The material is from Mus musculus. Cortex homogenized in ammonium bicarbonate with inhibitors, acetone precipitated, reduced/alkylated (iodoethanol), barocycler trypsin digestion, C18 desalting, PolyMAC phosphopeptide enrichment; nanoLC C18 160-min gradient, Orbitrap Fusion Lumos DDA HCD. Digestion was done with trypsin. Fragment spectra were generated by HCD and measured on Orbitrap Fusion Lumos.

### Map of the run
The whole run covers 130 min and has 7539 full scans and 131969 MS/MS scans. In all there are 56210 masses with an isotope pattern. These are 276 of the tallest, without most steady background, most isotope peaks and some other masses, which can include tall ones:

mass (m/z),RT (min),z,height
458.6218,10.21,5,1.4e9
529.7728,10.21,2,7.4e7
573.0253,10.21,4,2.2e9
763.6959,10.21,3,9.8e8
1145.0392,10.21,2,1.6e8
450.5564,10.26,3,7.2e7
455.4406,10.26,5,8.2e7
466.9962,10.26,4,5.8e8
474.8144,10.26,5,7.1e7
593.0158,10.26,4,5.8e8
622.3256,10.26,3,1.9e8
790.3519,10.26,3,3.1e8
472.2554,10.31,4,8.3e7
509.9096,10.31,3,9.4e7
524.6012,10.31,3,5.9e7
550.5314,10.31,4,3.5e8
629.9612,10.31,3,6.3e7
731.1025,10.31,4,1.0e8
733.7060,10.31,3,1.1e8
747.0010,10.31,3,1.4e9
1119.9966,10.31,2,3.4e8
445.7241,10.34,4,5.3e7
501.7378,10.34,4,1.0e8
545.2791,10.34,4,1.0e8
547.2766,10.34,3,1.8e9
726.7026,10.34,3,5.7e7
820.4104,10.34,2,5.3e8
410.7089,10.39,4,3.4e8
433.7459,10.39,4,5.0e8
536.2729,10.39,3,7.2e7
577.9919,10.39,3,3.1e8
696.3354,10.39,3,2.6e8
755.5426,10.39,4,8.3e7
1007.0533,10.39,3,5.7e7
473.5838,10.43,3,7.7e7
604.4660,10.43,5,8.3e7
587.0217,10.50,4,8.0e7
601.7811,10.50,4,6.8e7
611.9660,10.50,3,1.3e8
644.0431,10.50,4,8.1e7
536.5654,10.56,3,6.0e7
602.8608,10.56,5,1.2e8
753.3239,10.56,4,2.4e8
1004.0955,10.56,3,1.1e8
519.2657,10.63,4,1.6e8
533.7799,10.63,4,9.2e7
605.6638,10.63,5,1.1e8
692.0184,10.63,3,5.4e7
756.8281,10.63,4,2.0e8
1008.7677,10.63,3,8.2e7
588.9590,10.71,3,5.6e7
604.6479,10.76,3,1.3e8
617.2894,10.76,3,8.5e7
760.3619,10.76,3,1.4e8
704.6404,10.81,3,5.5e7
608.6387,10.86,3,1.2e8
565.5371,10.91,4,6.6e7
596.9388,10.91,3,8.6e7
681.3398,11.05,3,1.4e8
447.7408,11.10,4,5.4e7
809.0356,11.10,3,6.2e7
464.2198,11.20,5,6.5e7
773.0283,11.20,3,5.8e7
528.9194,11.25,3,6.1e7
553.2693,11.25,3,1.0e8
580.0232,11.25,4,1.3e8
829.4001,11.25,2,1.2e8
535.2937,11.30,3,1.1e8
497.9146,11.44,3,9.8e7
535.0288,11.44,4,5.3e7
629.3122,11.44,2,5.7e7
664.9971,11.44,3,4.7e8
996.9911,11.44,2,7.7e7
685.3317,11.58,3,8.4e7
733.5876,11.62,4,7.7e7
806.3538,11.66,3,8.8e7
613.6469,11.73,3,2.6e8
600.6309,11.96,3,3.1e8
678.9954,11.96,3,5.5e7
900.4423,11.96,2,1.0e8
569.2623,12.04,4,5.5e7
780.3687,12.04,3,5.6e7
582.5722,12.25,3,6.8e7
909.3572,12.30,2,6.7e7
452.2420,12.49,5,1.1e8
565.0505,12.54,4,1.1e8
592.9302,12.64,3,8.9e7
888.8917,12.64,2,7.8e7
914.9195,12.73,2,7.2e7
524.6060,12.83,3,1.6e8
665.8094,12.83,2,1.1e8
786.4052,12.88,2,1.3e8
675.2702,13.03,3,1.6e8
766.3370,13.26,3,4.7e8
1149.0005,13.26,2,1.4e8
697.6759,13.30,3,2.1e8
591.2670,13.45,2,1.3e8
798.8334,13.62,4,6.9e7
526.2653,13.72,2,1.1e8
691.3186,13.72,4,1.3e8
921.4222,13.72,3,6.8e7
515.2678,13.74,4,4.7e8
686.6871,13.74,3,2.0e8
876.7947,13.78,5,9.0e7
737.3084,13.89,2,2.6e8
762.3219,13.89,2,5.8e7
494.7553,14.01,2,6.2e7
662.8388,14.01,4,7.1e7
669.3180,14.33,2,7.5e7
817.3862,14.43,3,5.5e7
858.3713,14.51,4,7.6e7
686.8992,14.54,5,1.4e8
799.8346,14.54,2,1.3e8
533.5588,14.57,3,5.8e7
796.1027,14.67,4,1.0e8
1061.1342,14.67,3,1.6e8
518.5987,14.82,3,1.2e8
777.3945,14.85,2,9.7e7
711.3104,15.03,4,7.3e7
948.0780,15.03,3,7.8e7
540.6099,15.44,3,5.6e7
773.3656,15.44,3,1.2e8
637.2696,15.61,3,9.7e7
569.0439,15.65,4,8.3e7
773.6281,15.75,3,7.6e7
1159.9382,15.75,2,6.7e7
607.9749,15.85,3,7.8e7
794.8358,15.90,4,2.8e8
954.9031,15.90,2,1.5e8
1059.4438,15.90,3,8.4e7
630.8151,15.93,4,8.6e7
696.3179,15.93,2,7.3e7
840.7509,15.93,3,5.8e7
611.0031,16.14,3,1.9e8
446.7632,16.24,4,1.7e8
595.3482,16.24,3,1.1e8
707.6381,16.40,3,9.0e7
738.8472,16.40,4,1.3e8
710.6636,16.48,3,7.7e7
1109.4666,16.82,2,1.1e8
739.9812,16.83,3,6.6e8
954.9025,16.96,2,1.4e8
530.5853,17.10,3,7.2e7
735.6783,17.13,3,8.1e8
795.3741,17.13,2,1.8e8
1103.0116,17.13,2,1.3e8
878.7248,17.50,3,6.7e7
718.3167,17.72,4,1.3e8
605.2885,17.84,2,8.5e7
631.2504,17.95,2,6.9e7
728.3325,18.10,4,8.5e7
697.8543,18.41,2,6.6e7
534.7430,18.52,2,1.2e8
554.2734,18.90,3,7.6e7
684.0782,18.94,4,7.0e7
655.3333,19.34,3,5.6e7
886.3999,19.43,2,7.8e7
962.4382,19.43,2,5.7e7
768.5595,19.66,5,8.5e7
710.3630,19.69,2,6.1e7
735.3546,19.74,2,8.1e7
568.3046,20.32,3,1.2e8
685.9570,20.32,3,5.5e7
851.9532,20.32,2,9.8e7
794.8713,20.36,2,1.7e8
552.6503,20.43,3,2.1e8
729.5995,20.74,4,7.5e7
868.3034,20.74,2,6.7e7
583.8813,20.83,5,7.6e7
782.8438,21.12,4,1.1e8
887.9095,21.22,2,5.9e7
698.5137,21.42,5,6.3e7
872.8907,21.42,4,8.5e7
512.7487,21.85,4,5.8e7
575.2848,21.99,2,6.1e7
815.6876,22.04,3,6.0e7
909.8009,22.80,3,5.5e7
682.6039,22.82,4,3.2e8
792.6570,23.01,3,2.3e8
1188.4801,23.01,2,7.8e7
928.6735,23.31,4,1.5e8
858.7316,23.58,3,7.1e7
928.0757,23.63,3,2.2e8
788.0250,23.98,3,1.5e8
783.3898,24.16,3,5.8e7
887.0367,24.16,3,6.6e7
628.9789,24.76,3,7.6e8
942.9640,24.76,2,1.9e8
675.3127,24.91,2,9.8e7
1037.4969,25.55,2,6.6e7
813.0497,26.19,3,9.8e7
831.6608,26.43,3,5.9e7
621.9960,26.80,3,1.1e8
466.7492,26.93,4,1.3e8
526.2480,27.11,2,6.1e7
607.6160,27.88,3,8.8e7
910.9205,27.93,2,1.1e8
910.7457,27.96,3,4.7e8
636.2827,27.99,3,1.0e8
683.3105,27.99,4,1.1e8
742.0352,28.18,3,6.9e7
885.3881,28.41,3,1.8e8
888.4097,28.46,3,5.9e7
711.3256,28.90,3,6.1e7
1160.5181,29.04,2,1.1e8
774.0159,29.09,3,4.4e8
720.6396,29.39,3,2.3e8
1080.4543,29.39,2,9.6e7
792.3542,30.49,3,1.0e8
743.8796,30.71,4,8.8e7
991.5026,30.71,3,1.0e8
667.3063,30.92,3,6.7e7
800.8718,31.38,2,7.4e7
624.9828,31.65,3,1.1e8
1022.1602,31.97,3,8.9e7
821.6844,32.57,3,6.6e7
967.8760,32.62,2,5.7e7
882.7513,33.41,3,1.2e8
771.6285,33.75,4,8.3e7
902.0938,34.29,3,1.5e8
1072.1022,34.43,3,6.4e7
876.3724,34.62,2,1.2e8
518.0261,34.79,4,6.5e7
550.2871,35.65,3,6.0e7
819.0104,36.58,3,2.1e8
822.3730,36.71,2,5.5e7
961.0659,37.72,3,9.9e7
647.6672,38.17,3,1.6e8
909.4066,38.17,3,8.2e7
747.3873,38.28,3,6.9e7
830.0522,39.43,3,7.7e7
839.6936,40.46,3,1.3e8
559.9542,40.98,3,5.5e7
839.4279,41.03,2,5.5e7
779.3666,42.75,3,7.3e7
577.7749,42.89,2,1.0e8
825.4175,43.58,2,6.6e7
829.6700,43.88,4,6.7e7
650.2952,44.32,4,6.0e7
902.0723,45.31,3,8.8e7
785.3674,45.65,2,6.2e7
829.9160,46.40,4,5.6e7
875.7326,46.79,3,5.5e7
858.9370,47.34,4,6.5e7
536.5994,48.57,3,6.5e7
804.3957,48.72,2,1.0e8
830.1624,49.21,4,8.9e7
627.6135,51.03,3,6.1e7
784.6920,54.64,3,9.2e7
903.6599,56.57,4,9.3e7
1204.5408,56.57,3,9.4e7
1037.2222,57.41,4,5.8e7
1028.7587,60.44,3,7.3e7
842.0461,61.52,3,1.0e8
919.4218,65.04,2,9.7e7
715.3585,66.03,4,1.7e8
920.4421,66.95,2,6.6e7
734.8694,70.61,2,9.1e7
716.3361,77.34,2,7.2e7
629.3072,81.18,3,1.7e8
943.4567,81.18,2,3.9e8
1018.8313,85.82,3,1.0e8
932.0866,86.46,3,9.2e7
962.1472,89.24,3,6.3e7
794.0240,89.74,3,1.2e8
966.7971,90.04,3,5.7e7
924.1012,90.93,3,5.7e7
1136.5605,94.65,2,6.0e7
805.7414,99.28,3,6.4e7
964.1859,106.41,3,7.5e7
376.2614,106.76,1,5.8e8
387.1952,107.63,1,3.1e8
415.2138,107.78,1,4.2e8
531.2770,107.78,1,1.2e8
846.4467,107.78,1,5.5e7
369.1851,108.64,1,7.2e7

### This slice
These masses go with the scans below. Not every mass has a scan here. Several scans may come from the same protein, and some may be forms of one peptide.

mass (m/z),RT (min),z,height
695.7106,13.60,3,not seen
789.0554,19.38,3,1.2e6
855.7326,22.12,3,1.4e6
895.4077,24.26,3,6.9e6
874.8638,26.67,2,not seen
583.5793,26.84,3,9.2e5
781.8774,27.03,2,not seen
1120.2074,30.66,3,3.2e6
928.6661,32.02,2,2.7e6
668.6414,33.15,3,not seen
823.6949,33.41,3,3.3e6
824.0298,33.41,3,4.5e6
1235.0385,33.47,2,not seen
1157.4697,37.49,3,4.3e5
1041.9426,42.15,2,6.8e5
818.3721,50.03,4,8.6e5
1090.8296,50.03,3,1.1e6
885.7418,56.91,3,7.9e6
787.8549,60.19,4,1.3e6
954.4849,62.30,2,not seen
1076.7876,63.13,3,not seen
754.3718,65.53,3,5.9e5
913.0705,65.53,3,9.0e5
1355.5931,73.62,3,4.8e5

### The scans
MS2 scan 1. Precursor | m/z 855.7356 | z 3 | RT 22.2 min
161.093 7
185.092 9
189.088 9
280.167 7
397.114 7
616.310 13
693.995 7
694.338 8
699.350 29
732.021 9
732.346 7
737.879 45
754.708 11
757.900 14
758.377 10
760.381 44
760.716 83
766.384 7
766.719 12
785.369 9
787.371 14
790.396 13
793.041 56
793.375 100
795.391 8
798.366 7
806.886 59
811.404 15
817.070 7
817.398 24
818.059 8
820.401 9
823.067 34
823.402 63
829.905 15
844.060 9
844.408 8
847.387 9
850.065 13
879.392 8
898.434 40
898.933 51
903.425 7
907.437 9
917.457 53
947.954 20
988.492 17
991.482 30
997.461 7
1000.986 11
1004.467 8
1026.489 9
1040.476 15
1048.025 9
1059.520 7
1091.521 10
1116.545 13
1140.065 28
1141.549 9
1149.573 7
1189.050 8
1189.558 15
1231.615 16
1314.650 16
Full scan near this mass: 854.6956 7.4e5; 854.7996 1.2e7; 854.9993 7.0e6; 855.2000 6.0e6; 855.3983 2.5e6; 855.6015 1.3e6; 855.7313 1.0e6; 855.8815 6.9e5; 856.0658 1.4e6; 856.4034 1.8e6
Rank 1: STPSLSVHS(ph)DSRPPSSTYQQAPR
ID confidence: good, 90%
From: Actin-binding LIM protein 2 (Ablim2, Q8BL65)
Peak identities:
1231.615: y11
616.310: y11++
737.879: y13++
795.391: y14++
1040.476: y18++
1189.050: y21++
793.041: y21+++
189.088: b2
1116.545: y10-H2O
829.905: y15-H3PO4++
898.434: y16-H3PO4++
991.482: y18-H3PO4++
1048.025: y19-H3PO4++
1140.065: y21-H3PO4++
161.093: a2
823.067: p-H3PO4+++
850.065: p-NH3+++
793.375: y21+++ 13C
823.402: p-H3PO4+++ 13C
898.933: y16-H3PO4++ 13C
1189.558: y21++ 13C

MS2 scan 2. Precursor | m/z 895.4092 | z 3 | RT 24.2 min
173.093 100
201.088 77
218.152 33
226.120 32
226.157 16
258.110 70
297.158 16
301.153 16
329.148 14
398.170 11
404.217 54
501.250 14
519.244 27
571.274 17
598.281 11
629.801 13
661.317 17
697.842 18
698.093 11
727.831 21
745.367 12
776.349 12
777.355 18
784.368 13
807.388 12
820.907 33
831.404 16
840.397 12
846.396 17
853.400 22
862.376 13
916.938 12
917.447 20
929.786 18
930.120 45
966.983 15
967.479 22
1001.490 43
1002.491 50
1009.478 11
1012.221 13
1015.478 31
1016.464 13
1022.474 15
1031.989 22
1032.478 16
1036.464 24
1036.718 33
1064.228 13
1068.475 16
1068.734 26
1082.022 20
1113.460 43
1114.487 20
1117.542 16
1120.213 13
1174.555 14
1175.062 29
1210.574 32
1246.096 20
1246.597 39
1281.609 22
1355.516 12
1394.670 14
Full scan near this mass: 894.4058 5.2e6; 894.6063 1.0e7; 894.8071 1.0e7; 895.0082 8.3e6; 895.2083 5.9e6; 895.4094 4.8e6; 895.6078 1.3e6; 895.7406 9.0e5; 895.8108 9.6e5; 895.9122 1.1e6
Rank 1: no peptide assigned

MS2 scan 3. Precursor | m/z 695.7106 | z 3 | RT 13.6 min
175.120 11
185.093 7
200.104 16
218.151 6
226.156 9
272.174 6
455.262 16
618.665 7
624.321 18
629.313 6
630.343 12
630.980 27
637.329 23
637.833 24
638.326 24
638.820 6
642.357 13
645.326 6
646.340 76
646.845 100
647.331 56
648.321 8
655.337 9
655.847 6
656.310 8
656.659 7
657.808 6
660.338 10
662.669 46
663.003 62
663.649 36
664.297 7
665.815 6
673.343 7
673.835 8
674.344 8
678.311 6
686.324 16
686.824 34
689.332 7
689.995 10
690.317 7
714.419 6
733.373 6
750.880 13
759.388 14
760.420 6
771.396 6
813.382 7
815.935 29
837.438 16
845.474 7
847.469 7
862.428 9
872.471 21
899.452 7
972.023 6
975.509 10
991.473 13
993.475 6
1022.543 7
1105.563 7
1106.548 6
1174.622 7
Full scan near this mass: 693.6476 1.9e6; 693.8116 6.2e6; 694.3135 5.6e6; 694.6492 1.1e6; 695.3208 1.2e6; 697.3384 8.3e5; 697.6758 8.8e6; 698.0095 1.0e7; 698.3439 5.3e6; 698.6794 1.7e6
Rank 1: AAAQLLQSQAQQSGAQQTKK
ID confidence: good, 90%
From: Septin-11 (Septin11, Q8C1B7)
Peak identities:
760.420: y7
847.469: y8
975.509: y9
1174.622: y11
759.388: y14++
815.935: y15++
872.471: y16++
972.023: y18++
455.262: b5
750.880: y14-NH3++

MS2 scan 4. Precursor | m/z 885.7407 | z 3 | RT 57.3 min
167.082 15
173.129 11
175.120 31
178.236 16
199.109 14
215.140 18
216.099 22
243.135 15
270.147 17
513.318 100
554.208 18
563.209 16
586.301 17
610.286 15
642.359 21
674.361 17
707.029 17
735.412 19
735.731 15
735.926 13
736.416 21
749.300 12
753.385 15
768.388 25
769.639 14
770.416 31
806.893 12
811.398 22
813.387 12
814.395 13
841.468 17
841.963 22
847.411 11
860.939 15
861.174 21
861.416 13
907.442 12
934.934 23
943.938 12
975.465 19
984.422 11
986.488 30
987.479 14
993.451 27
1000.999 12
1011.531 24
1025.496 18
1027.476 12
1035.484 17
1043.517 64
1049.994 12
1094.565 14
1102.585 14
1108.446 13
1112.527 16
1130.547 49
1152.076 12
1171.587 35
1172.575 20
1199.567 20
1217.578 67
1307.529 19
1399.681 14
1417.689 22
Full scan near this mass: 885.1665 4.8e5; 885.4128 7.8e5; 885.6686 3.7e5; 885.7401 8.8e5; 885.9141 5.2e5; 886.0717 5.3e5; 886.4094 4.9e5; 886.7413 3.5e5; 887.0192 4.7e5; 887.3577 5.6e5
Rank 1: TNS(ph)PDLDSQSLSLSSGTDQEPLQR
ID confidence: fair, 75%
Not ruled out: TNSPDLDS(ph)QSLSLSSGTDQEPLQR, speculative, 5%; other, speculative, 20%
From: Actin-binding LIM protein 2 (Ablim2, Q8BL65), if the peptide is right
Peak identities for the leading candidate:
175.120: y1
513.318: y4
642.359: y5
770.416: y6
986.488: y8
1043.517: y9
1130.547: y10
1217.578: y11
1417.689: y13
216.099: b2
753.385: y6-NH3
1025.496: y9-H2O
1112.527: y10-H2O
1199.567: y11-H2O
1399.681: y13-H2O
610.286: b6-H3PO4
1307.529: b12-H2O

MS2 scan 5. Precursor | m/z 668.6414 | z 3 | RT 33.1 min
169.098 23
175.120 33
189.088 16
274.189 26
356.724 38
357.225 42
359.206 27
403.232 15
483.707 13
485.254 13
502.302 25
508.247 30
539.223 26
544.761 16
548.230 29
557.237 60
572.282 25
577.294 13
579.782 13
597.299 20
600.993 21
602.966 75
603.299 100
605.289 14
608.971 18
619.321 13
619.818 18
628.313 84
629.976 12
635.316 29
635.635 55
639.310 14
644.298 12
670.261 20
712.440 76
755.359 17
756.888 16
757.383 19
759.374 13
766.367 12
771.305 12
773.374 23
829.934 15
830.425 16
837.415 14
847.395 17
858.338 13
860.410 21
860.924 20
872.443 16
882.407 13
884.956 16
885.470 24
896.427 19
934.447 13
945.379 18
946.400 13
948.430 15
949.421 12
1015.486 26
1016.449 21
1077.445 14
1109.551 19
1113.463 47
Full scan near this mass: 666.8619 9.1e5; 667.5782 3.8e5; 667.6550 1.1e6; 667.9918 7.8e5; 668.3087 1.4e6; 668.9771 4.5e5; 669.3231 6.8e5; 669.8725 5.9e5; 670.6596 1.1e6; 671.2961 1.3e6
Rank 1: TSSESIVSVPASSTSGS(ph)PSR as its M+1 isotope
ID confidence: good, 95%
From: Actin-binding LIM protein 2 (Ablim2, Q8BL65)
Peak identities:
175.120: y1
359.206: y3
670.261: y6
771.305: y7
858.338: y8
945.379: y9
1113.463: y11
557.237: y11++
189.088: b2
605.289: b6
485.254: y5-H3PO4
572.282: y6-H3PO4
847.395: y9-H3PO4
1015.486: y11-H3PO4
508.247: y11-H3PO4++
548.230: y11-H2O++
773.374: b8-H2O
872.443: b9-H2O

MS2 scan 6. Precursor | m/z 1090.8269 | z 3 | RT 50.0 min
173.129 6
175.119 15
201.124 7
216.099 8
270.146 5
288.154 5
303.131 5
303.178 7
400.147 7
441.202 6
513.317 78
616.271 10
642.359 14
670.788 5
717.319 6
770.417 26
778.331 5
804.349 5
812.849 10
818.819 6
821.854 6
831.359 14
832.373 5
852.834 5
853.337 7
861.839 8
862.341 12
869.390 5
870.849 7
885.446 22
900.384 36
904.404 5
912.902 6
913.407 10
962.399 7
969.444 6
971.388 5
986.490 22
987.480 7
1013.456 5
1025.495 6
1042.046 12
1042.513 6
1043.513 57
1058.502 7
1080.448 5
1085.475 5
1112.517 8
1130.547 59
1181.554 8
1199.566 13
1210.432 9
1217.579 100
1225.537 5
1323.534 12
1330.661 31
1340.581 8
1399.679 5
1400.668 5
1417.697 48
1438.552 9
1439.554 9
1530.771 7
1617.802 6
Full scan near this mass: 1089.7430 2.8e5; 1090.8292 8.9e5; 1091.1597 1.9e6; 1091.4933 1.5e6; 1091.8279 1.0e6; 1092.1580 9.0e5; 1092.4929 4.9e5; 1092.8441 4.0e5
Rank 1: GDADTRTNS(ph)PDLDSQSLSLSSGTDQEPLQR
ID confidence: firm, 99%
From: Actin-binding LIM protein 2 (Ablim2, Q8BL65)
Peak identities:
175.119: y1
303.178: y2
513.317: y4
642.359: y5
770.417: y6
885.446: y7
986.490: y8
1043.513: y9
1130.547: y10
1217.579: y11
1330.661: y12
1417.697: y13
1530.771: y14
1617.802: y15
616.271: b6
717.319: b7
831.359: b8
1210.432: b11
1323.534: b12
1438.552: b13
870.849: b16++
1025.495: y9-H2O
1199.566: y11-H2O
1399.679: y13-H2O
1400.668: y13-NH3
900.384: b9-H3PO4
1225.537: b12-H3PO4
1340.581: b13-H3PO4
670.788: b13-H3PO4++
778.331: b15-H3PO4++
818.819: b15-NH3++
821.854: b16-H3PO4++
861.839: b16-H2O++
216.099: a3
173.129: int. SL-CO
201.124: int. SL
270.146: int. SLS-H2O
288.154: int. SLS
303.131: int. SQS
441.202: int. PDLD
862.341: b16-H2O++ 13C
1439.554: b13 13C

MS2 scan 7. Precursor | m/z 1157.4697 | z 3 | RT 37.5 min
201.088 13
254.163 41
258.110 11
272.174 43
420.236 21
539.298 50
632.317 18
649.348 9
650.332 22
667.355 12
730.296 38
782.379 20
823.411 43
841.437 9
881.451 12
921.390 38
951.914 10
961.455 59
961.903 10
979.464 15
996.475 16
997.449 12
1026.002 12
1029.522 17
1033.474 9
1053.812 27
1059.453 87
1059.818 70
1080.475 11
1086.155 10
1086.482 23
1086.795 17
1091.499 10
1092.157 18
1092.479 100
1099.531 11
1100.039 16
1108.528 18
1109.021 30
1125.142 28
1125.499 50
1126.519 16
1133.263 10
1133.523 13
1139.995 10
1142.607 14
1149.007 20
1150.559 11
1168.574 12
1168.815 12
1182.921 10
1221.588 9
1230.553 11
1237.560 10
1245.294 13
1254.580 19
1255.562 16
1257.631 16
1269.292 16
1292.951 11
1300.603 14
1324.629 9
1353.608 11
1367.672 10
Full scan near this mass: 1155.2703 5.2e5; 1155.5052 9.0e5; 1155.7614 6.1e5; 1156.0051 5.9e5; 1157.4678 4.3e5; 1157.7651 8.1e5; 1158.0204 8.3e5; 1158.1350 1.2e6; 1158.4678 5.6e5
Rank 1: KLEQSKEADIDS(ph)S(ph)DES(ph)DVEEDVDQPSAHK
ID confidence: fair, 80%
Not ruled out: other, speculative, 20%
From: Cleavage and polyadenylation specificity factor subunit 2 (Cpsf2, O35218), if the peptide is right
Peak identities:
539.298: y5
667.355: y6
782.379: y7
881.451: y8
996.475: y9
1125.499: y10
1254.580: y11
1353.608: y12
1029.522: b9
1142.607: b10
1257.631: b11
649.348: y6-H2O
650.332: y6-NH3
979.464: y9-NH3

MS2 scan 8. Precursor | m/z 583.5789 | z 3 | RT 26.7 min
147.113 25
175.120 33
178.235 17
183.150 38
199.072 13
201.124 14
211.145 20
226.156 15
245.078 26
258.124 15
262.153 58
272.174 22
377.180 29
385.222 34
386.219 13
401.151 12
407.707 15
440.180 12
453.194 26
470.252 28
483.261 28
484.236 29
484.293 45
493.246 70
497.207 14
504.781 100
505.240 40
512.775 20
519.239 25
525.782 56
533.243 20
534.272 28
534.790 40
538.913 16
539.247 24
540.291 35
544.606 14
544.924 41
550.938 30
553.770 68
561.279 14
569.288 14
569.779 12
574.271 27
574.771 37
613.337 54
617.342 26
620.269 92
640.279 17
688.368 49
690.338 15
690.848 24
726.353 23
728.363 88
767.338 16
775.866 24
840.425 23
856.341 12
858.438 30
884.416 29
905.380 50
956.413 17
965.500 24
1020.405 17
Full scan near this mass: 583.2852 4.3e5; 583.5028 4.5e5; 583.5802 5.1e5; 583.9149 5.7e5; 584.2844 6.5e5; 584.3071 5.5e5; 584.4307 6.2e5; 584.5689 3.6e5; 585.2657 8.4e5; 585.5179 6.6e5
Rank 1: RLDVEDS(ph)SFDQDSR
ID confidence: fair, 65%
Not ruled out: RLDVEDSS(ph)FDQDSR, speculative, 35%
From: Actin-binding LIM protein 2 (Ablim2, Q8BL65)
Peak identities for the leading candidate:
175.120: y1
262.153: y2
377.180: y3
505.240: y4
620.269: y5
767.338: y6
385.222: b3
484.293: b4
613.337: b5
728.363: b6
884.416: b8-H3PO4

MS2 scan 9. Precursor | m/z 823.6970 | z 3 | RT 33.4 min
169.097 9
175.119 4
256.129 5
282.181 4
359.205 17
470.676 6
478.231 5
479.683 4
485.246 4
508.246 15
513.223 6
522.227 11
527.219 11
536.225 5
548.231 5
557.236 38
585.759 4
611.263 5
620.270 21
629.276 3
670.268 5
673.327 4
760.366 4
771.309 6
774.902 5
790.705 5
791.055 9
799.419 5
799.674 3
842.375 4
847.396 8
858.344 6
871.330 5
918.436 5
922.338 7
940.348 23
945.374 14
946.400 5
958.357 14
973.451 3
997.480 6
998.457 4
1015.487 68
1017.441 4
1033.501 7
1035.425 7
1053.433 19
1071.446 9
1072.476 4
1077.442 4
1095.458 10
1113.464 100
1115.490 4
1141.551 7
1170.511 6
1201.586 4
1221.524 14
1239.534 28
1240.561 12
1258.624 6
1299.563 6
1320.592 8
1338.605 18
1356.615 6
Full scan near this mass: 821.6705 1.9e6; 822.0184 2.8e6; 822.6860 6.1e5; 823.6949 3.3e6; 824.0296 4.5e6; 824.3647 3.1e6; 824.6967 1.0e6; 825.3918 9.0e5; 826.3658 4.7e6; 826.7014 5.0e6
Rank 1: ETRTS(ph)SESIVSVPASSTSGS(ph)PSR
ID confidence: tentative, 40%
Not ruled out: ETRTSS(ph)ESIVSVPASSTSGS(ph)PSR, speculative, 20%; ET(ph)RTSSESIVSVPASSTSGS(ph)PSR, speculative, 15%; ETRT(ph)SSESIVSVPASSTSGS(ph)PSR, speculative, 15%
From: Actin-binding LIM protein 2 (Ablim2, Q8BL65)
Peak identities for the leading candidate:
175.119: y1
359.205: y3
771.309: y7
858.344: y8
945.374: y9
1113.464: y11
557.236: y11++
1299.563: y13
871.330: b7
958.357: b8
479.683: b8++
1071.446: b9
536.225: b9++
1170.511: b10
585.759: b10++
629.276: b11++
1356.615: b12
485.246: y5-H3PO4
673.327: y7-H3PO4
760.366: y8-H3PO4
847.396: y9-H3PO4
918.436: y10-H3PO4
1015.487: y11-H3PO4
1095.458: y11-H2O
508.246: y11-H3PO4++
548.231: y11-H2O++
1201.586: y13-H3PO4
940.348: b8-H2O
470.676: b8-H2O++
1053.433: b9-H2O
527.219: b9-H2O++
1239.534: b11-H2O
620.270: b11-H2O++
1338.605: b12-H2O
169.097: int. PA
256.129: int. PAS

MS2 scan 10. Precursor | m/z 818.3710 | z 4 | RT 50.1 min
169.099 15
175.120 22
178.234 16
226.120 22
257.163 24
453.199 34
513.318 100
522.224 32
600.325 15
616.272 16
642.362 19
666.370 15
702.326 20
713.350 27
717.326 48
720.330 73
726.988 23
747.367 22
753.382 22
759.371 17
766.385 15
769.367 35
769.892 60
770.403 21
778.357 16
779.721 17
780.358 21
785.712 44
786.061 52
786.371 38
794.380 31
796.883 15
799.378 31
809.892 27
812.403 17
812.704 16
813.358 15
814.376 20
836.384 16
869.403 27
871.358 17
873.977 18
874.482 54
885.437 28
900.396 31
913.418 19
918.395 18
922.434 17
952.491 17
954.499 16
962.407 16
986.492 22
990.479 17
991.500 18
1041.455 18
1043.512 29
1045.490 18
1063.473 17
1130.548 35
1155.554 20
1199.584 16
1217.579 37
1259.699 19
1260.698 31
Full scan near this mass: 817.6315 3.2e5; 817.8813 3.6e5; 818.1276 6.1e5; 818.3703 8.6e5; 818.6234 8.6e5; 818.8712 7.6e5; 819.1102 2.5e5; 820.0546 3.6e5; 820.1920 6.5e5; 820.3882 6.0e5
Rank 1: GDADTRTNS(ph)PDLDSQSLSLSSGTDQEPLQR
ID confidence: speculative, 30%
Not ruled out: GDADTRTNSPDLDS(ph)QSLSLSSGTDQEPLQR, speculative, 25%; GDADTRTNSPDLDSQS(ph)LSLSSGTDQEPLQR, speculative, 20%; GDADTRTNSPDLDSQSLS(ph)LSSGTDQEPLQR, speculative, 10%; other, speculative, 15%
From: Actin-binding LIM protein 2 (Ablim2, Q8BL65)
Peak identities for the leading candidate:
175.120: y1
513.318: y4
257.163: y4++
642.362: y5
770.403: y6
885.437: y7
986.492: y8
1043.512: y9
1130.548: y10
1217.579: y11
616.272: b6
717.326: b7
753.382: y6-NH3
1199.584: y11-H2O
813.358: b8-H2O
900.396: b9-H3PO4

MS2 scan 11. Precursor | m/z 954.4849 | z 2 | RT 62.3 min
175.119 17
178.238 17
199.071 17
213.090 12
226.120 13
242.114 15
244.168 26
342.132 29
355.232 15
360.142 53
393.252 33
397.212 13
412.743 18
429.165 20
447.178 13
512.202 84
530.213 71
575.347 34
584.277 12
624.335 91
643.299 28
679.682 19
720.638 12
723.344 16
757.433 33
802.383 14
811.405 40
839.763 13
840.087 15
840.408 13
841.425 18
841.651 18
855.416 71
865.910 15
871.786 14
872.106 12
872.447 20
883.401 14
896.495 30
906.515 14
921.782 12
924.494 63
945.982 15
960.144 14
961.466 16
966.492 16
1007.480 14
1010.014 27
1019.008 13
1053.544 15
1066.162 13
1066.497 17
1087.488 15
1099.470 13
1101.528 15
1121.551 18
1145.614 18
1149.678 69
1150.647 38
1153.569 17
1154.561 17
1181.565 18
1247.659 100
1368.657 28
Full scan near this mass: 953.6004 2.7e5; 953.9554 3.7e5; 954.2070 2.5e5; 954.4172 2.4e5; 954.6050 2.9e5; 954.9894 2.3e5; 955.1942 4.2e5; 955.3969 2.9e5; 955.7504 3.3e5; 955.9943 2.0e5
Rank 1: (ac)-TSESTLPPVVPPLHS(ph)PK
ID confidence: good, 90%
From: Cold shock domain-containing protein C2 (Csdc2, Q91YQ3)
Peak identities:
244.168: y2
624.335: y11++
360.142: b3
447.178: b4
855.416: b8
1053.544: b10
1247.659: b12
757.433: y7-H3PO4
1149.678: y11-H3PO4
575.347: y11-H3PO4++
213.090: b2-H2O
342.132: b3-H2O
429.165: b4-H2O
530.213: b5-H2O
643.299: b6-H2O
945.982: p-NH3++
393.252: int. PPVV

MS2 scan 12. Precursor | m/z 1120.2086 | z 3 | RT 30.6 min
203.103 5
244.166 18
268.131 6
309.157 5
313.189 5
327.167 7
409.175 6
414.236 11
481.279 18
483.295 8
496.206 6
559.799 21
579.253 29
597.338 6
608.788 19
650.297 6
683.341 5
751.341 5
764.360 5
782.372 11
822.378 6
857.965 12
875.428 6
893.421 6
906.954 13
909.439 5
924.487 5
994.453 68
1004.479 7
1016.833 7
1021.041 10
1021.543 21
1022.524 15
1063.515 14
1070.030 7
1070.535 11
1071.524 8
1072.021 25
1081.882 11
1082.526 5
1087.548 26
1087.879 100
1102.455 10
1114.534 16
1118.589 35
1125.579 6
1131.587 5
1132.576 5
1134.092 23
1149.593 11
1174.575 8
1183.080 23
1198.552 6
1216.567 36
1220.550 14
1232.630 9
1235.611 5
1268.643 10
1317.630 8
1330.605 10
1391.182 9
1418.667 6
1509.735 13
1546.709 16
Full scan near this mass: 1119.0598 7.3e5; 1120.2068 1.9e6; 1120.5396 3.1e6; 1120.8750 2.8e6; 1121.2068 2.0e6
Rank 1: (pyro)-QEAPSTKGPDPEPTQPGTVKNPPEAATAPAS(ph)PK
ID confidence: firm, 99%
From: Neural cell adhesion molecule 1 (Ncam1, P13595)
Peak identities:
244.166: y2
579.253: y5
650.297: y6
751.341: y7
822.378: y8
893.421: y9
1216.567: y12
608.788: y12++
1330.605: y13
906.954: y18++
1070.030: y21++
1183.080: y23++
1317.630: y26++
409.175: b4
496.206: b5
782.372: b8
994.453: b10
1220.550: b12
1418.667: b14
1546.709: b15
1072.021: b21++
313.189: y3-H3PO4
481.279: y5-H3PO4
924.487: y10-H3PO4
1021.543: y11-H3PO4
1118.589: y12-H3PO4
1198.552: y12-H2O
559.799: y12-H3PO4++
1232.630: y13-H3PO4
857.965: y18-H3PO4++
1021.041: y21-H3PO4++
1134.092: y23-H3PO4++
1174.575: y23-NH3++
1268.643: y26-H3PO4++
764.360: b8-H2O
1063.515: b21-NH3++
1087.548: p-H3PO4+++
1114.534: p-NH3+++
309.157: int. NPP
327.167: int. PTQ
414.236: int. PSTK
483.295: int. PGTVK
597.338: int. PGTVKN
1070.535: y21++ 13C

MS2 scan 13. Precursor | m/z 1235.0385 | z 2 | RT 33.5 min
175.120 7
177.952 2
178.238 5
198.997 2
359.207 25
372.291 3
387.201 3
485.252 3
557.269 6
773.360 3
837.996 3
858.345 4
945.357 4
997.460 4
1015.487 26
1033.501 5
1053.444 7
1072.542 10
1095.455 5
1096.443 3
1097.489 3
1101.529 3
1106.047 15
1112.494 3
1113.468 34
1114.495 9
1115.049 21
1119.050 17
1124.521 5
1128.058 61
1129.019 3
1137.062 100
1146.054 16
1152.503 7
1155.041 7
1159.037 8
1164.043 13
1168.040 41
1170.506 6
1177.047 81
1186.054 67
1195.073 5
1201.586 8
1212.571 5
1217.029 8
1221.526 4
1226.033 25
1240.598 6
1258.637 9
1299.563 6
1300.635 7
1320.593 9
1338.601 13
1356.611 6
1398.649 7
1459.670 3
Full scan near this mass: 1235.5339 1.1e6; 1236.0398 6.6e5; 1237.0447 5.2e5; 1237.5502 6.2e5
Rank 1: ETRTS(ph)SESIVSVPASSTSGS(ph)PSR
ID confidence: speculative, 35%
Not ruled out: ETRTSS(ph)ESIVSVPASSTSGS(ph)PSR, speculative, 20%; ETRT(ph)SSESIVSVPASSTSGS(ph)PSR, speculative, 10%; ETRTSSES(ph)IVSVPASSTSGS(ph)PSR, speculative, 10%; other, speculative, 25%
From: Actin-binding LIM protein 2 (Ablim2, Q8BL65), if the peptide is right
Peak identities for the leading candidate:
175.120: y1
359.207: y3
858.345: y8
945.357: y9
1113.468: y11
1299.563: y13
1398.649: y14
387.201: b3
1170.506: b10
1356.611: b12
485.252: y5-H3PO4
1015.487: y11-H3PO4
1095.455: y11-H2O
1096.443: y11-NH3
1201.586: y13-H3PO4
1300.635: y14-H3PO4
557.269: b5-H3PO4
773.360: b7-H3PO4
1053.444: b9-H2O
1072.542: b10-H3PO4
1152.503: b10-H2O
1258.637: b12-H3PO4
1338.601: b12-H2O
1186.054: p-H3PO4++
1226.033: p-H2O++

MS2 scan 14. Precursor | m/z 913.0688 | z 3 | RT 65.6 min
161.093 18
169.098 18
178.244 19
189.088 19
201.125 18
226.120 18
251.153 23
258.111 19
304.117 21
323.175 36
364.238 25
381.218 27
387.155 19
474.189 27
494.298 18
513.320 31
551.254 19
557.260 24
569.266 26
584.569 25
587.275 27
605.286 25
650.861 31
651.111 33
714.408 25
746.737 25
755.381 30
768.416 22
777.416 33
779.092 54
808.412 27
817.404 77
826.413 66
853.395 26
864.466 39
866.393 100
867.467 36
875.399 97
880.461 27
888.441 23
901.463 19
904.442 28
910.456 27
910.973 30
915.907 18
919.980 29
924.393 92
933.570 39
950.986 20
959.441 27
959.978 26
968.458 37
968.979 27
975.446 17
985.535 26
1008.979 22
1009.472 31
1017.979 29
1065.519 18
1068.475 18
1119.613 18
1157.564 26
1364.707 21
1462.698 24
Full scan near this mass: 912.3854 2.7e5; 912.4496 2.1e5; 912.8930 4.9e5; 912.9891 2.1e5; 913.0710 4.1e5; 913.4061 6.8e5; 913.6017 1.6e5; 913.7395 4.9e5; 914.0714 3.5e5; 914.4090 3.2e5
Rank 1: TSSESIVSVPAS(ph)STS(ph)GS(ph)PSRVIYAK
ID confidence: speculative, 35%
Not ruled out: TSSESIVSVPAS(ph)S(ph)TSGS(ph)PSRVIYAK, speculative, 35%; TSSESIVSVPAS(ph)ST(ph)SGS(ph)PSRVIYAK, speculative, 20%
From: Actin-binding LIM protein 2 (Ablim2, Q8BL65)
Peak identities for the leading candidate:
381.218: y3
494.298: y4
933.570: y8
1157.564: y10
924.393: y16++
189.088: b2
605.286: b6
201.125: y2-NH3
875.399: y16-H3PO4++
968.458: y18-H3PO4++
1017.979: y19-H3PO4++
258.111: b3-H2O
387.155: b4-H2O
474.189: b5-H2O
587.275: b6-H2O
161.093: a2
304.117: int. SSE

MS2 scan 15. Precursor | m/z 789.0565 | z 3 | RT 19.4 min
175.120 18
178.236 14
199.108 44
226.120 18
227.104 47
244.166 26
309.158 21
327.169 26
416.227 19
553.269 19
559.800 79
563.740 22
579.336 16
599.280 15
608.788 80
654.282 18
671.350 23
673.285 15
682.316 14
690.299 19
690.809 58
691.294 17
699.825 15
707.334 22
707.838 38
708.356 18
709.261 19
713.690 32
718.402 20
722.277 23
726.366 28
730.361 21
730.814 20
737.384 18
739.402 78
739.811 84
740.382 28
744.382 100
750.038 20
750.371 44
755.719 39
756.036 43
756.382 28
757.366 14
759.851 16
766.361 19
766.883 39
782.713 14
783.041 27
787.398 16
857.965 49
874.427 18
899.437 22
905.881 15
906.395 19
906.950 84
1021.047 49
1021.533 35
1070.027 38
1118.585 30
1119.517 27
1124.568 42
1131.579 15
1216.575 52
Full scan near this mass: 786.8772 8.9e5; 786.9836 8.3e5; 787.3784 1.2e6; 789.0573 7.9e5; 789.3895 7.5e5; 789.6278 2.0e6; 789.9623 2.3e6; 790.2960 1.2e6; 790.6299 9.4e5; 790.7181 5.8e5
Relative to scan 12, the neutral mass is about 993.46 Da lighter. Recurring here: that scan's y2, y12, y12++, y18++ and y21++.
Rank 1: PEPTQPGTVKNPPEAATAPAS(ph)PK
ID confidence: fair, 75%
Not ruled out: PEPTQPGTVKNPPEAAT(ph)APASPK, speculative, 15%
From: Neural cell adhesion molecule 1 (Ncam1, P13595)
Peak identities for the leading candidate:
244.166: y2
1119.517: y11
1216.575: y12
608.788: y12++
906.950: y18++
1070.027: y21++
713.690: y21+++
227.104: b2
553.269: b5
707.334: b7
1021.533: y11-H3PO4
1118.585: y12-H3PO4
559.800: y12-H3PO4++
857.965: y18-H3PO4++
1021.047: y21-H3PO4++
690.299: b7-NH3
1131.579: b11-H2O
199.108: a2
756.382: p-H3PO4+++
783.041: p-H2O+++
309.158: int. NPP
327.169: int. PTQ

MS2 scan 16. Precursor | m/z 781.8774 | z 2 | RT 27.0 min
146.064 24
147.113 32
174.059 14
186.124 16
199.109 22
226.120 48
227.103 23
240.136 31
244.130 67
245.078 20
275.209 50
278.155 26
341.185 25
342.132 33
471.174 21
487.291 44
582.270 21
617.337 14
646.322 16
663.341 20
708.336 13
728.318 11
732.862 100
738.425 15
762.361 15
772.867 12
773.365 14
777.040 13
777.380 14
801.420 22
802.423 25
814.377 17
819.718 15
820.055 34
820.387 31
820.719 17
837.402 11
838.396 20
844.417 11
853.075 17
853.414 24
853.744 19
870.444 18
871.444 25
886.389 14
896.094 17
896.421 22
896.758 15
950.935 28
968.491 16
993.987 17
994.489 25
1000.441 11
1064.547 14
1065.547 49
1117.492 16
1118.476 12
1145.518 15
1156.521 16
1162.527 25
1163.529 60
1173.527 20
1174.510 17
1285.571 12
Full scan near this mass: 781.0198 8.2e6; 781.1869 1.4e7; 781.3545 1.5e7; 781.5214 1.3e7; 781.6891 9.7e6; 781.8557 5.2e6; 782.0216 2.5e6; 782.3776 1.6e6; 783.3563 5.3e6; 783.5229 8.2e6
Rank 1: GVDKPPS(ph)PSPIEMK as its M+1 isotope
ID confidence: fair, 65%
Not ruled out: other, speculative, 35%
From: BCL11 transcription factor A (Bcl11a, Q9QYE3), if the peptide is right
Peak identities:
147.113: y1
278.155: y2
617.337: y5
801.420: y7
1162.527: y10
870.444: y8-H3PO4
1064.547: y10-H3PO4
244.130: a3
772.867: p-NH3++
773.365: p-NH3++ 13C
802.423: y7 13C
871.444: y8-H3PO4 13C
1065.547: y10-H3PO4 13C
1163.529: y10 13C

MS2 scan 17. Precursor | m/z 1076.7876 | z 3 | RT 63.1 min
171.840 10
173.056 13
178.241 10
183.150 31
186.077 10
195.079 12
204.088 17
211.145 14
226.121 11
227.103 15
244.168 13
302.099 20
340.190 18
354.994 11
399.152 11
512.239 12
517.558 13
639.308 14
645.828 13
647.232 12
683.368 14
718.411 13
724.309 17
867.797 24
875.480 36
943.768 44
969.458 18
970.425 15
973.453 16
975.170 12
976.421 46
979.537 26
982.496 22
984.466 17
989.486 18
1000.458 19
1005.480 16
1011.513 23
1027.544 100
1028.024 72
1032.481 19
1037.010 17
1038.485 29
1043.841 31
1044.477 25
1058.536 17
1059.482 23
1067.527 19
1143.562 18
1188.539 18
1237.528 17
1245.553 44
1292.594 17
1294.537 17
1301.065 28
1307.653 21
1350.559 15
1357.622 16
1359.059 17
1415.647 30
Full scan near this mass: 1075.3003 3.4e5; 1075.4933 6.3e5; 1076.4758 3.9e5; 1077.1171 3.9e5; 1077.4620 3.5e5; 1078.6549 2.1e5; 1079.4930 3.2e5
Rank 1: DGEPIENEEEDDEKHIFS(ph)DDSSELTIR
ID confidence: tentative, 45%
Not ruled out: DGEPIENEEEDDEKHIFSDDS(ph)SELTIR, tentative, 45%; other, speculative, 10%
From: Neural cell adhesion molecule 1 (Ncam1, P13595)
Peak identities for the leading candidate:
718.411: y6
1237.528: y20++
1294.537: y21++
1359.059: y22++
976.421: y24+++
173.056: b2
302.099: b3
399.152: b4
512.239: b5
1059.482: y18-H3PO4++
1188.539: y20-H3PO4++
1245.553: y21-H3PO4++
1350.559: y22-NH3++

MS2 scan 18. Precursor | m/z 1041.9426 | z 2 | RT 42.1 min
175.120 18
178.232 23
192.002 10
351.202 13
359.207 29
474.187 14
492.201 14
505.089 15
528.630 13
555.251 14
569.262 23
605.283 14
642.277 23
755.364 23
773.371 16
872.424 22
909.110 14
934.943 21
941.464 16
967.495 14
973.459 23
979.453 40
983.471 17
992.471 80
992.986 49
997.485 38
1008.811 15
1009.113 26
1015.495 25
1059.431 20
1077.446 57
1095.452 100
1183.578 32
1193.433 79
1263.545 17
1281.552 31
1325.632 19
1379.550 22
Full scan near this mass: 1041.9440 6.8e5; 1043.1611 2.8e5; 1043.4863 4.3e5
Rank 1: TSSESIVSVPASS(ph)TSGS(ph)PSR
ID confidence: speculative, 20%
Not ruled out: TSSESIVSVPAS(ph)STSGS(ph)PSR, speculative, 20%; TSSESIVSVPASSTS(ph)GS(ph)PSR, speculative, 15%; TSSESIVSVPASST(ph)SGS(ph)PSR, speculative, 5%; other, tentative, 40%
From: Actin-binding LIM protein 2 (Ablim2, Q8BL65), if the peptide is right
Peak identities for the leading candidate:
175.120: y1
359.207: y3
1193.433: y11
1379.550: y13
492.201: b5
605.283: b6
1095.452: y11-H3PO4
1281.552: y13-H3PO4
474.187: b5-H2O
773.371: b8-H2O

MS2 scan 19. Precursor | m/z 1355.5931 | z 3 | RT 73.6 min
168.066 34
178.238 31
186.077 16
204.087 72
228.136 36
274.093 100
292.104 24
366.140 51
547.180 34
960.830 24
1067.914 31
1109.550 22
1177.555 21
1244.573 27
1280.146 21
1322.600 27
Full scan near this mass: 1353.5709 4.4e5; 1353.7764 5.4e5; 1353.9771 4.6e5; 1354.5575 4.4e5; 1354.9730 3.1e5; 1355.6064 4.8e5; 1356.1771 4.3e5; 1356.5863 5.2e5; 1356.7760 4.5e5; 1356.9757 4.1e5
Rank 1: LATS(ph)WPEYYIDRINAM(ox)AAMQNLYETEDEETDKR as its M+2 isotope
ID confidence: speculative, 20%
Not ruled out: LAT(ph)SWPEYYIDRINAMAAM(ox)QNLYETEDEETDKR as its M+2 isotope, speculative, 10%; LAT(ph)SWPEYYIDRINAM(ox)AAMQNLYETEDEETDKR as its M+2 isotope, speculative, 10%; LATSWPEY(ph)YIDRINAM(ox)AAMQNLYETEDEETDKR as its M+2 isotope, speculative, 5%; other, tentative, 55%
From: Disheveled-associated activator of morphogenesis 2 (Daam2, Q80U19), if the peptide is right
Peak identities for the leading candidate:
1244.573: y21++
1322.600: y22++

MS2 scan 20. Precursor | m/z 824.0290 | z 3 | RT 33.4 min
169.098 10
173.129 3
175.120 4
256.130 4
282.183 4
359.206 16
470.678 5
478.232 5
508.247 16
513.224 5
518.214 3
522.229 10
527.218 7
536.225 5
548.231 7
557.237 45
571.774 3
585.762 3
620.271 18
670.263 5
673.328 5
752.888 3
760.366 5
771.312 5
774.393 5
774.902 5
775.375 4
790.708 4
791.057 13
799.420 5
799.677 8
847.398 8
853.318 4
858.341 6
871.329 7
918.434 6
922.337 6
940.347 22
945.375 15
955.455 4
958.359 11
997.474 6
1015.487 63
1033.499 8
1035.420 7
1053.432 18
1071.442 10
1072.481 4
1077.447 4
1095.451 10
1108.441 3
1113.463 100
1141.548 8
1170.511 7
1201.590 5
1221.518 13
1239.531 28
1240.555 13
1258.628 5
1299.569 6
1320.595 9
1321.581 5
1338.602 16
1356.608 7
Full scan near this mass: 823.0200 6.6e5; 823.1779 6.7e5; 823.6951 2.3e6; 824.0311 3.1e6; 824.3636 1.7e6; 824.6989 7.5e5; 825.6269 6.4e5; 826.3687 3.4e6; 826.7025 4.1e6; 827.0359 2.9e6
Rank 1: ETRTS(ph)SESIVSVPASSTSGS(ph)PSR as its M+1 isotope
ID confidence: speculative, 35%
Not ruled out: ET(ph)RTSSESIVSVPASSTSGS(ph)PSR as its M+1 isotope, speculative, 20%; ETRT(ph)SSESIVSVPASSTSGS(ph)PSR as its M+1 isotope, speculative, 20%; ETRTSS(ph)ESIVSVPASSTSGS(ph)PSR as its M+1 isotope, speculative, 10%; other, speculative, 15%
From: Actin-binding LIM protein 2 (Ablim2, Q8BL65)
Peak identities for the leading candidate:
175.120: y1
359.206: y3
670.263: y6
771.312: y7
858.341: y8
945.375: y9
1113.463: y11
557.237: y11++
1299.569: y13
871.329: b7
958.359: b8
1071.442: b9
536.225: b9++
1170.511: b10
585.762: b10++
1356.608: b12
673.328: y7-H3PO4
760.366: y8-H3PO4
847.398: y9-H3PO4
918.434: y10-H3PO4
1015.487: y11-H3PO4
1095.451: y11-H2O
508.247: y11-H3PO4++
548.231: y11-H2O++
1201.590: y13-H3PO4
853.318: b7-H2O
940.347: b8-H2O
470.678: b8-H2O++
1053.432: b9-H2O
527.218: b9-H2O++
1239.531: b11-H2O
620.271: b11-H2O++
1258.628: b12-H3PO4
1338.602: b12-H2O
169.098: int. PA
256.130: int. PAS

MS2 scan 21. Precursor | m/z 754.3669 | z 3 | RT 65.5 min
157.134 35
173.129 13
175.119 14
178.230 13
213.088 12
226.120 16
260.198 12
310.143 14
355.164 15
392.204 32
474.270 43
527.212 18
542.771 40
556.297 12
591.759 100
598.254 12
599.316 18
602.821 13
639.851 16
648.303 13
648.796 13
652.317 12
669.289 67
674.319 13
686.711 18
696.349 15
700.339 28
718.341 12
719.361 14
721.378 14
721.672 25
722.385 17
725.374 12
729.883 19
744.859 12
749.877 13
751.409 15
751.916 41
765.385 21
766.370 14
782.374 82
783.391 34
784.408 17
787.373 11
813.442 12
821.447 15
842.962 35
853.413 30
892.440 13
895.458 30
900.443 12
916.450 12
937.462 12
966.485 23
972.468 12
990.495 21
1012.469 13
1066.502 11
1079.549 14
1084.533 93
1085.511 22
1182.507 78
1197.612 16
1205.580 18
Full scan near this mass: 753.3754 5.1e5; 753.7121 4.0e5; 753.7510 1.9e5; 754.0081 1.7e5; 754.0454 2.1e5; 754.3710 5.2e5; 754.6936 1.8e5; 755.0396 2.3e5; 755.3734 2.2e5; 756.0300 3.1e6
Rank 1: AIPGEAGDAAILPSLS(ph)QEGQEK
ID confidence: good, 90%
Peak identities:
718.341: y6
1182.507: y10
591.759: y10++
648.303: y11++
782.374: b9
853.413: b10
966.485: b11
700.339: y6-H2O
787.373: y7-H3PO4
900.443: y8-H3PO4
1084.533: y10-H3PO4
542.771: y10-H3PO4++
1197.612: y11-H3PO4
599.316: y11-H3PO4++
784.408: y15-H3PO4++
157.134: a2
355.164: int. PGEA
527.212: int. PGEAGD

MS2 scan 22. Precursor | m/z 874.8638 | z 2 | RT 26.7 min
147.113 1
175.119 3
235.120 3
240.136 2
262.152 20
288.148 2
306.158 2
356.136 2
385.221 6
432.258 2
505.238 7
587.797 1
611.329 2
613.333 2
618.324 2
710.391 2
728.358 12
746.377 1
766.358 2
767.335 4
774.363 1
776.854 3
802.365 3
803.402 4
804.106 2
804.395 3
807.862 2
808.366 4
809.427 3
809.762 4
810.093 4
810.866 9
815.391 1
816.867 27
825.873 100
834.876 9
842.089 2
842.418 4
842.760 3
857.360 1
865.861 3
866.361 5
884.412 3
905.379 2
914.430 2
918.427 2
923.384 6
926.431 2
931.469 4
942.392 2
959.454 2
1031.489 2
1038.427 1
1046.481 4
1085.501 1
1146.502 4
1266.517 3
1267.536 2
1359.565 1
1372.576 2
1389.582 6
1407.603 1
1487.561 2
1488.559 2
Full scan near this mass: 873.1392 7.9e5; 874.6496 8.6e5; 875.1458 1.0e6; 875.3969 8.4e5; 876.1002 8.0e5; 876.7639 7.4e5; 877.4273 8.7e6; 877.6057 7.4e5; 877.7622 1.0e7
Rank 1: RLDVEDSS(ph)FDQDSR
ID confidence: good, 95%
From: Actin-binding LIM protein 2 (Ablim2, Q8BL65)
Peak identities:
175.119: y1
262.152: y2
505.238: y4
767.335: y6
385.221: b3
613.333: b5
728.358: b6
815.391: b7
1487.561: b12
923.384: y8-H3PO4
1266.517: y11-H3PO4
884.412: b8-H3PO4
1031.489: b9-H3PO4
1146.502: b10-H3PO4
825.873: p-H3PO4++
865.861: p-H2O++
866.361: p-H2O++ 13C
1488.559: b12 13C

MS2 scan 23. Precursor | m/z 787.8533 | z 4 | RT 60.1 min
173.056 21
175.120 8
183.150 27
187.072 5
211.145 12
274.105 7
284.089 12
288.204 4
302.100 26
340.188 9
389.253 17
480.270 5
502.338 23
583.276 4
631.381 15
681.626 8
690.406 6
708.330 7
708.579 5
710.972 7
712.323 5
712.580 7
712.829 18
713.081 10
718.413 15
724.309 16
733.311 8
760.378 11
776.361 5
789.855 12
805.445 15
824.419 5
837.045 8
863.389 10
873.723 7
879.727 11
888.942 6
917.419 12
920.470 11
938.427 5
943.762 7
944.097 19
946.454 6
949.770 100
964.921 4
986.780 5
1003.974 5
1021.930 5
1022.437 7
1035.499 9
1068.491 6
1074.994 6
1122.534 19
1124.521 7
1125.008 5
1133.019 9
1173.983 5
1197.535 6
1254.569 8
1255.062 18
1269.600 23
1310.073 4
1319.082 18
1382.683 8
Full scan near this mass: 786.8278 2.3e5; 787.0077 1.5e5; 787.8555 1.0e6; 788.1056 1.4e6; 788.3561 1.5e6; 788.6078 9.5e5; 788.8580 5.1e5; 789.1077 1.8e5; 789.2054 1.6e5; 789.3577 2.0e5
Rank 1: DGEPIENEEEDDEKHIFSDDSSELTIR
ID confidence: firm, 99%
From: Neural cell adhesion molecule 1 (Ncam1, P13595)
Peak identities:
175.120: y1
288.204: y2
389.253: y3
502.338: y4
631.381: y5
718.413: y6
805.445: y7
920.470: y8
1035.499: y9
1122.534: y10
1269.600: y11
1382.683: y12
760.378: y13++
824.419: y14++
888.942: y15++
946.454: y16++
1003.974: y17++
1068.491: y18++
1133.019: y19++
1197.535: y20++
1254.569: y21++
1319.082: y22++
879.727: y22+++
917.419: y23+++
949.770: y24+++
712.580: y24++++
173.056: b2
302.100: b3
1310.073: y22-H2O++
284.089: b3-H2O
274.105: a3
183.150: int. PI-CO
187.072: int. GE
211.145: int. PI
340.188: int. EPI
583.276: int. PIENE
712.323: int. PIENEE
712.829: y24++++ 13C
713.081: y24++++ 13C2
1255.062: y21++ 13C

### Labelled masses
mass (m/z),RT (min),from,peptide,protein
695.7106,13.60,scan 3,AAAQLLQSQAQQSGAQQTKK,Septin11
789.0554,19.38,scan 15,PEPTQPGTVKNPPEAATAPAS(ph)PK (site uncertain),Ncam1
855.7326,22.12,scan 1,STPSLSVHS(ph)DSRPPSSTYQQAPR,Ablim2
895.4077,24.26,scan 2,unassigned,-
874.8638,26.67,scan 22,RLDVEDSS(ph)FDQDSR,Ablim2
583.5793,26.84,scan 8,RLDVEDS(ph)SFDQDSR (site uncertain),Ablim2
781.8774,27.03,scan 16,GVDKPPS(ph)PSPIEMK as its M+1 isotope (uncertain),"Bcl11a, if the peptide is right"
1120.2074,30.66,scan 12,(pyro)-QEAPSTKGPDPEPTQPGTVKNPPEAATAPAS(ph)PK,Ncam1
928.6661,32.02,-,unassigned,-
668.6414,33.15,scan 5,TSSESIVSVPASSTSGS(ph)PSR as its M+1 isotope,Ablim2
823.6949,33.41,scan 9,ETRTS(ph)SESIVSVPASSTSGS(ph)PSR (site uncertain),Ablim2
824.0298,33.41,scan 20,ETRTS(ph)SESIVSVPASSTSGS(ph)PSR as its M+1 isotope (site uncertain),Ablim2
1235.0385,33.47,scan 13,ETRTS(ph)SESIVSVPASSTSGS(ph)PSR (only a guess),"Ablim2, if the peptide is right"
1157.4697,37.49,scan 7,KLEQSKEADIDS(ph)S(ph)DES(ph)DVEEDVDQPSAHK (uncertain),"Cpsf2, if the peptide is right"
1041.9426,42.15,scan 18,TSSESIVSVPASS(ph)TSGS(ph)PSR (only a guess),"Ablim2, if the peptide is right"
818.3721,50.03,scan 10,GDADTRTNS(ph)PDLDSQSLSLSSGTDQEPLQR (site uncertain),Ablim2
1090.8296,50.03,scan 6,GDADTRTNS(ph)PDLDSQSLSLSSGTDQEPLQR,Ablim2
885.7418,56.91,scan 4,TNS(ph)PDLDSQSLSLSSGTDQEPLQR (uncertain),"Ablim2, if the peptide is right"
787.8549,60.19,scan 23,DGEPIENEEEDDEKHIFSDDSSELTIR,Ncam1
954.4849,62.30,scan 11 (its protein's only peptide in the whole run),(ac)-TSESTLPPVVPPLHS(ph)PK,Csdc2 (rests on one peptide)
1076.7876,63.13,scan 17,DGEPIENEEEDDEKHIFS(ph)DDSSELTIR (site uncertain),Ncam1
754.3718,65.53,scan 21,AIPGEAGDAAILPSLS(ph)QEGQEK,-
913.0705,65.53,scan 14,TSSESIVSVPAS(ph)STS(ph)GS(ph)PSRVIYAK (site uncertain),Ablim2
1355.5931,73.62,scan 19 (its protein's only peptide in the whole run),LATS(ph)WPEYYIDRINAM(ox)AAMQNLYETEDEETDKR as its M+2 isotope (only a guess),"Daam2, if the peptide is right (rests on one peptide)"

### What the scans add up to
- Scans 1, 5, 6, 8, 9, 10, 14, 20 and 22: 6 peptides of Actin-binding LIM protein 2 (Ablim2, Q8BL65). These scans cover residues 275-302, 397-419, 446-459 and 469-498 of its 612 residues. Scans 4, 13 and 18 may belong here too.
- Scans 12, 15, 17 and 23: 3 peptides of Neural cell adhesion molecule 1 (Ncam1, P13595). These scans cover residues 250-276 and 975-1007 of its 1115 residues.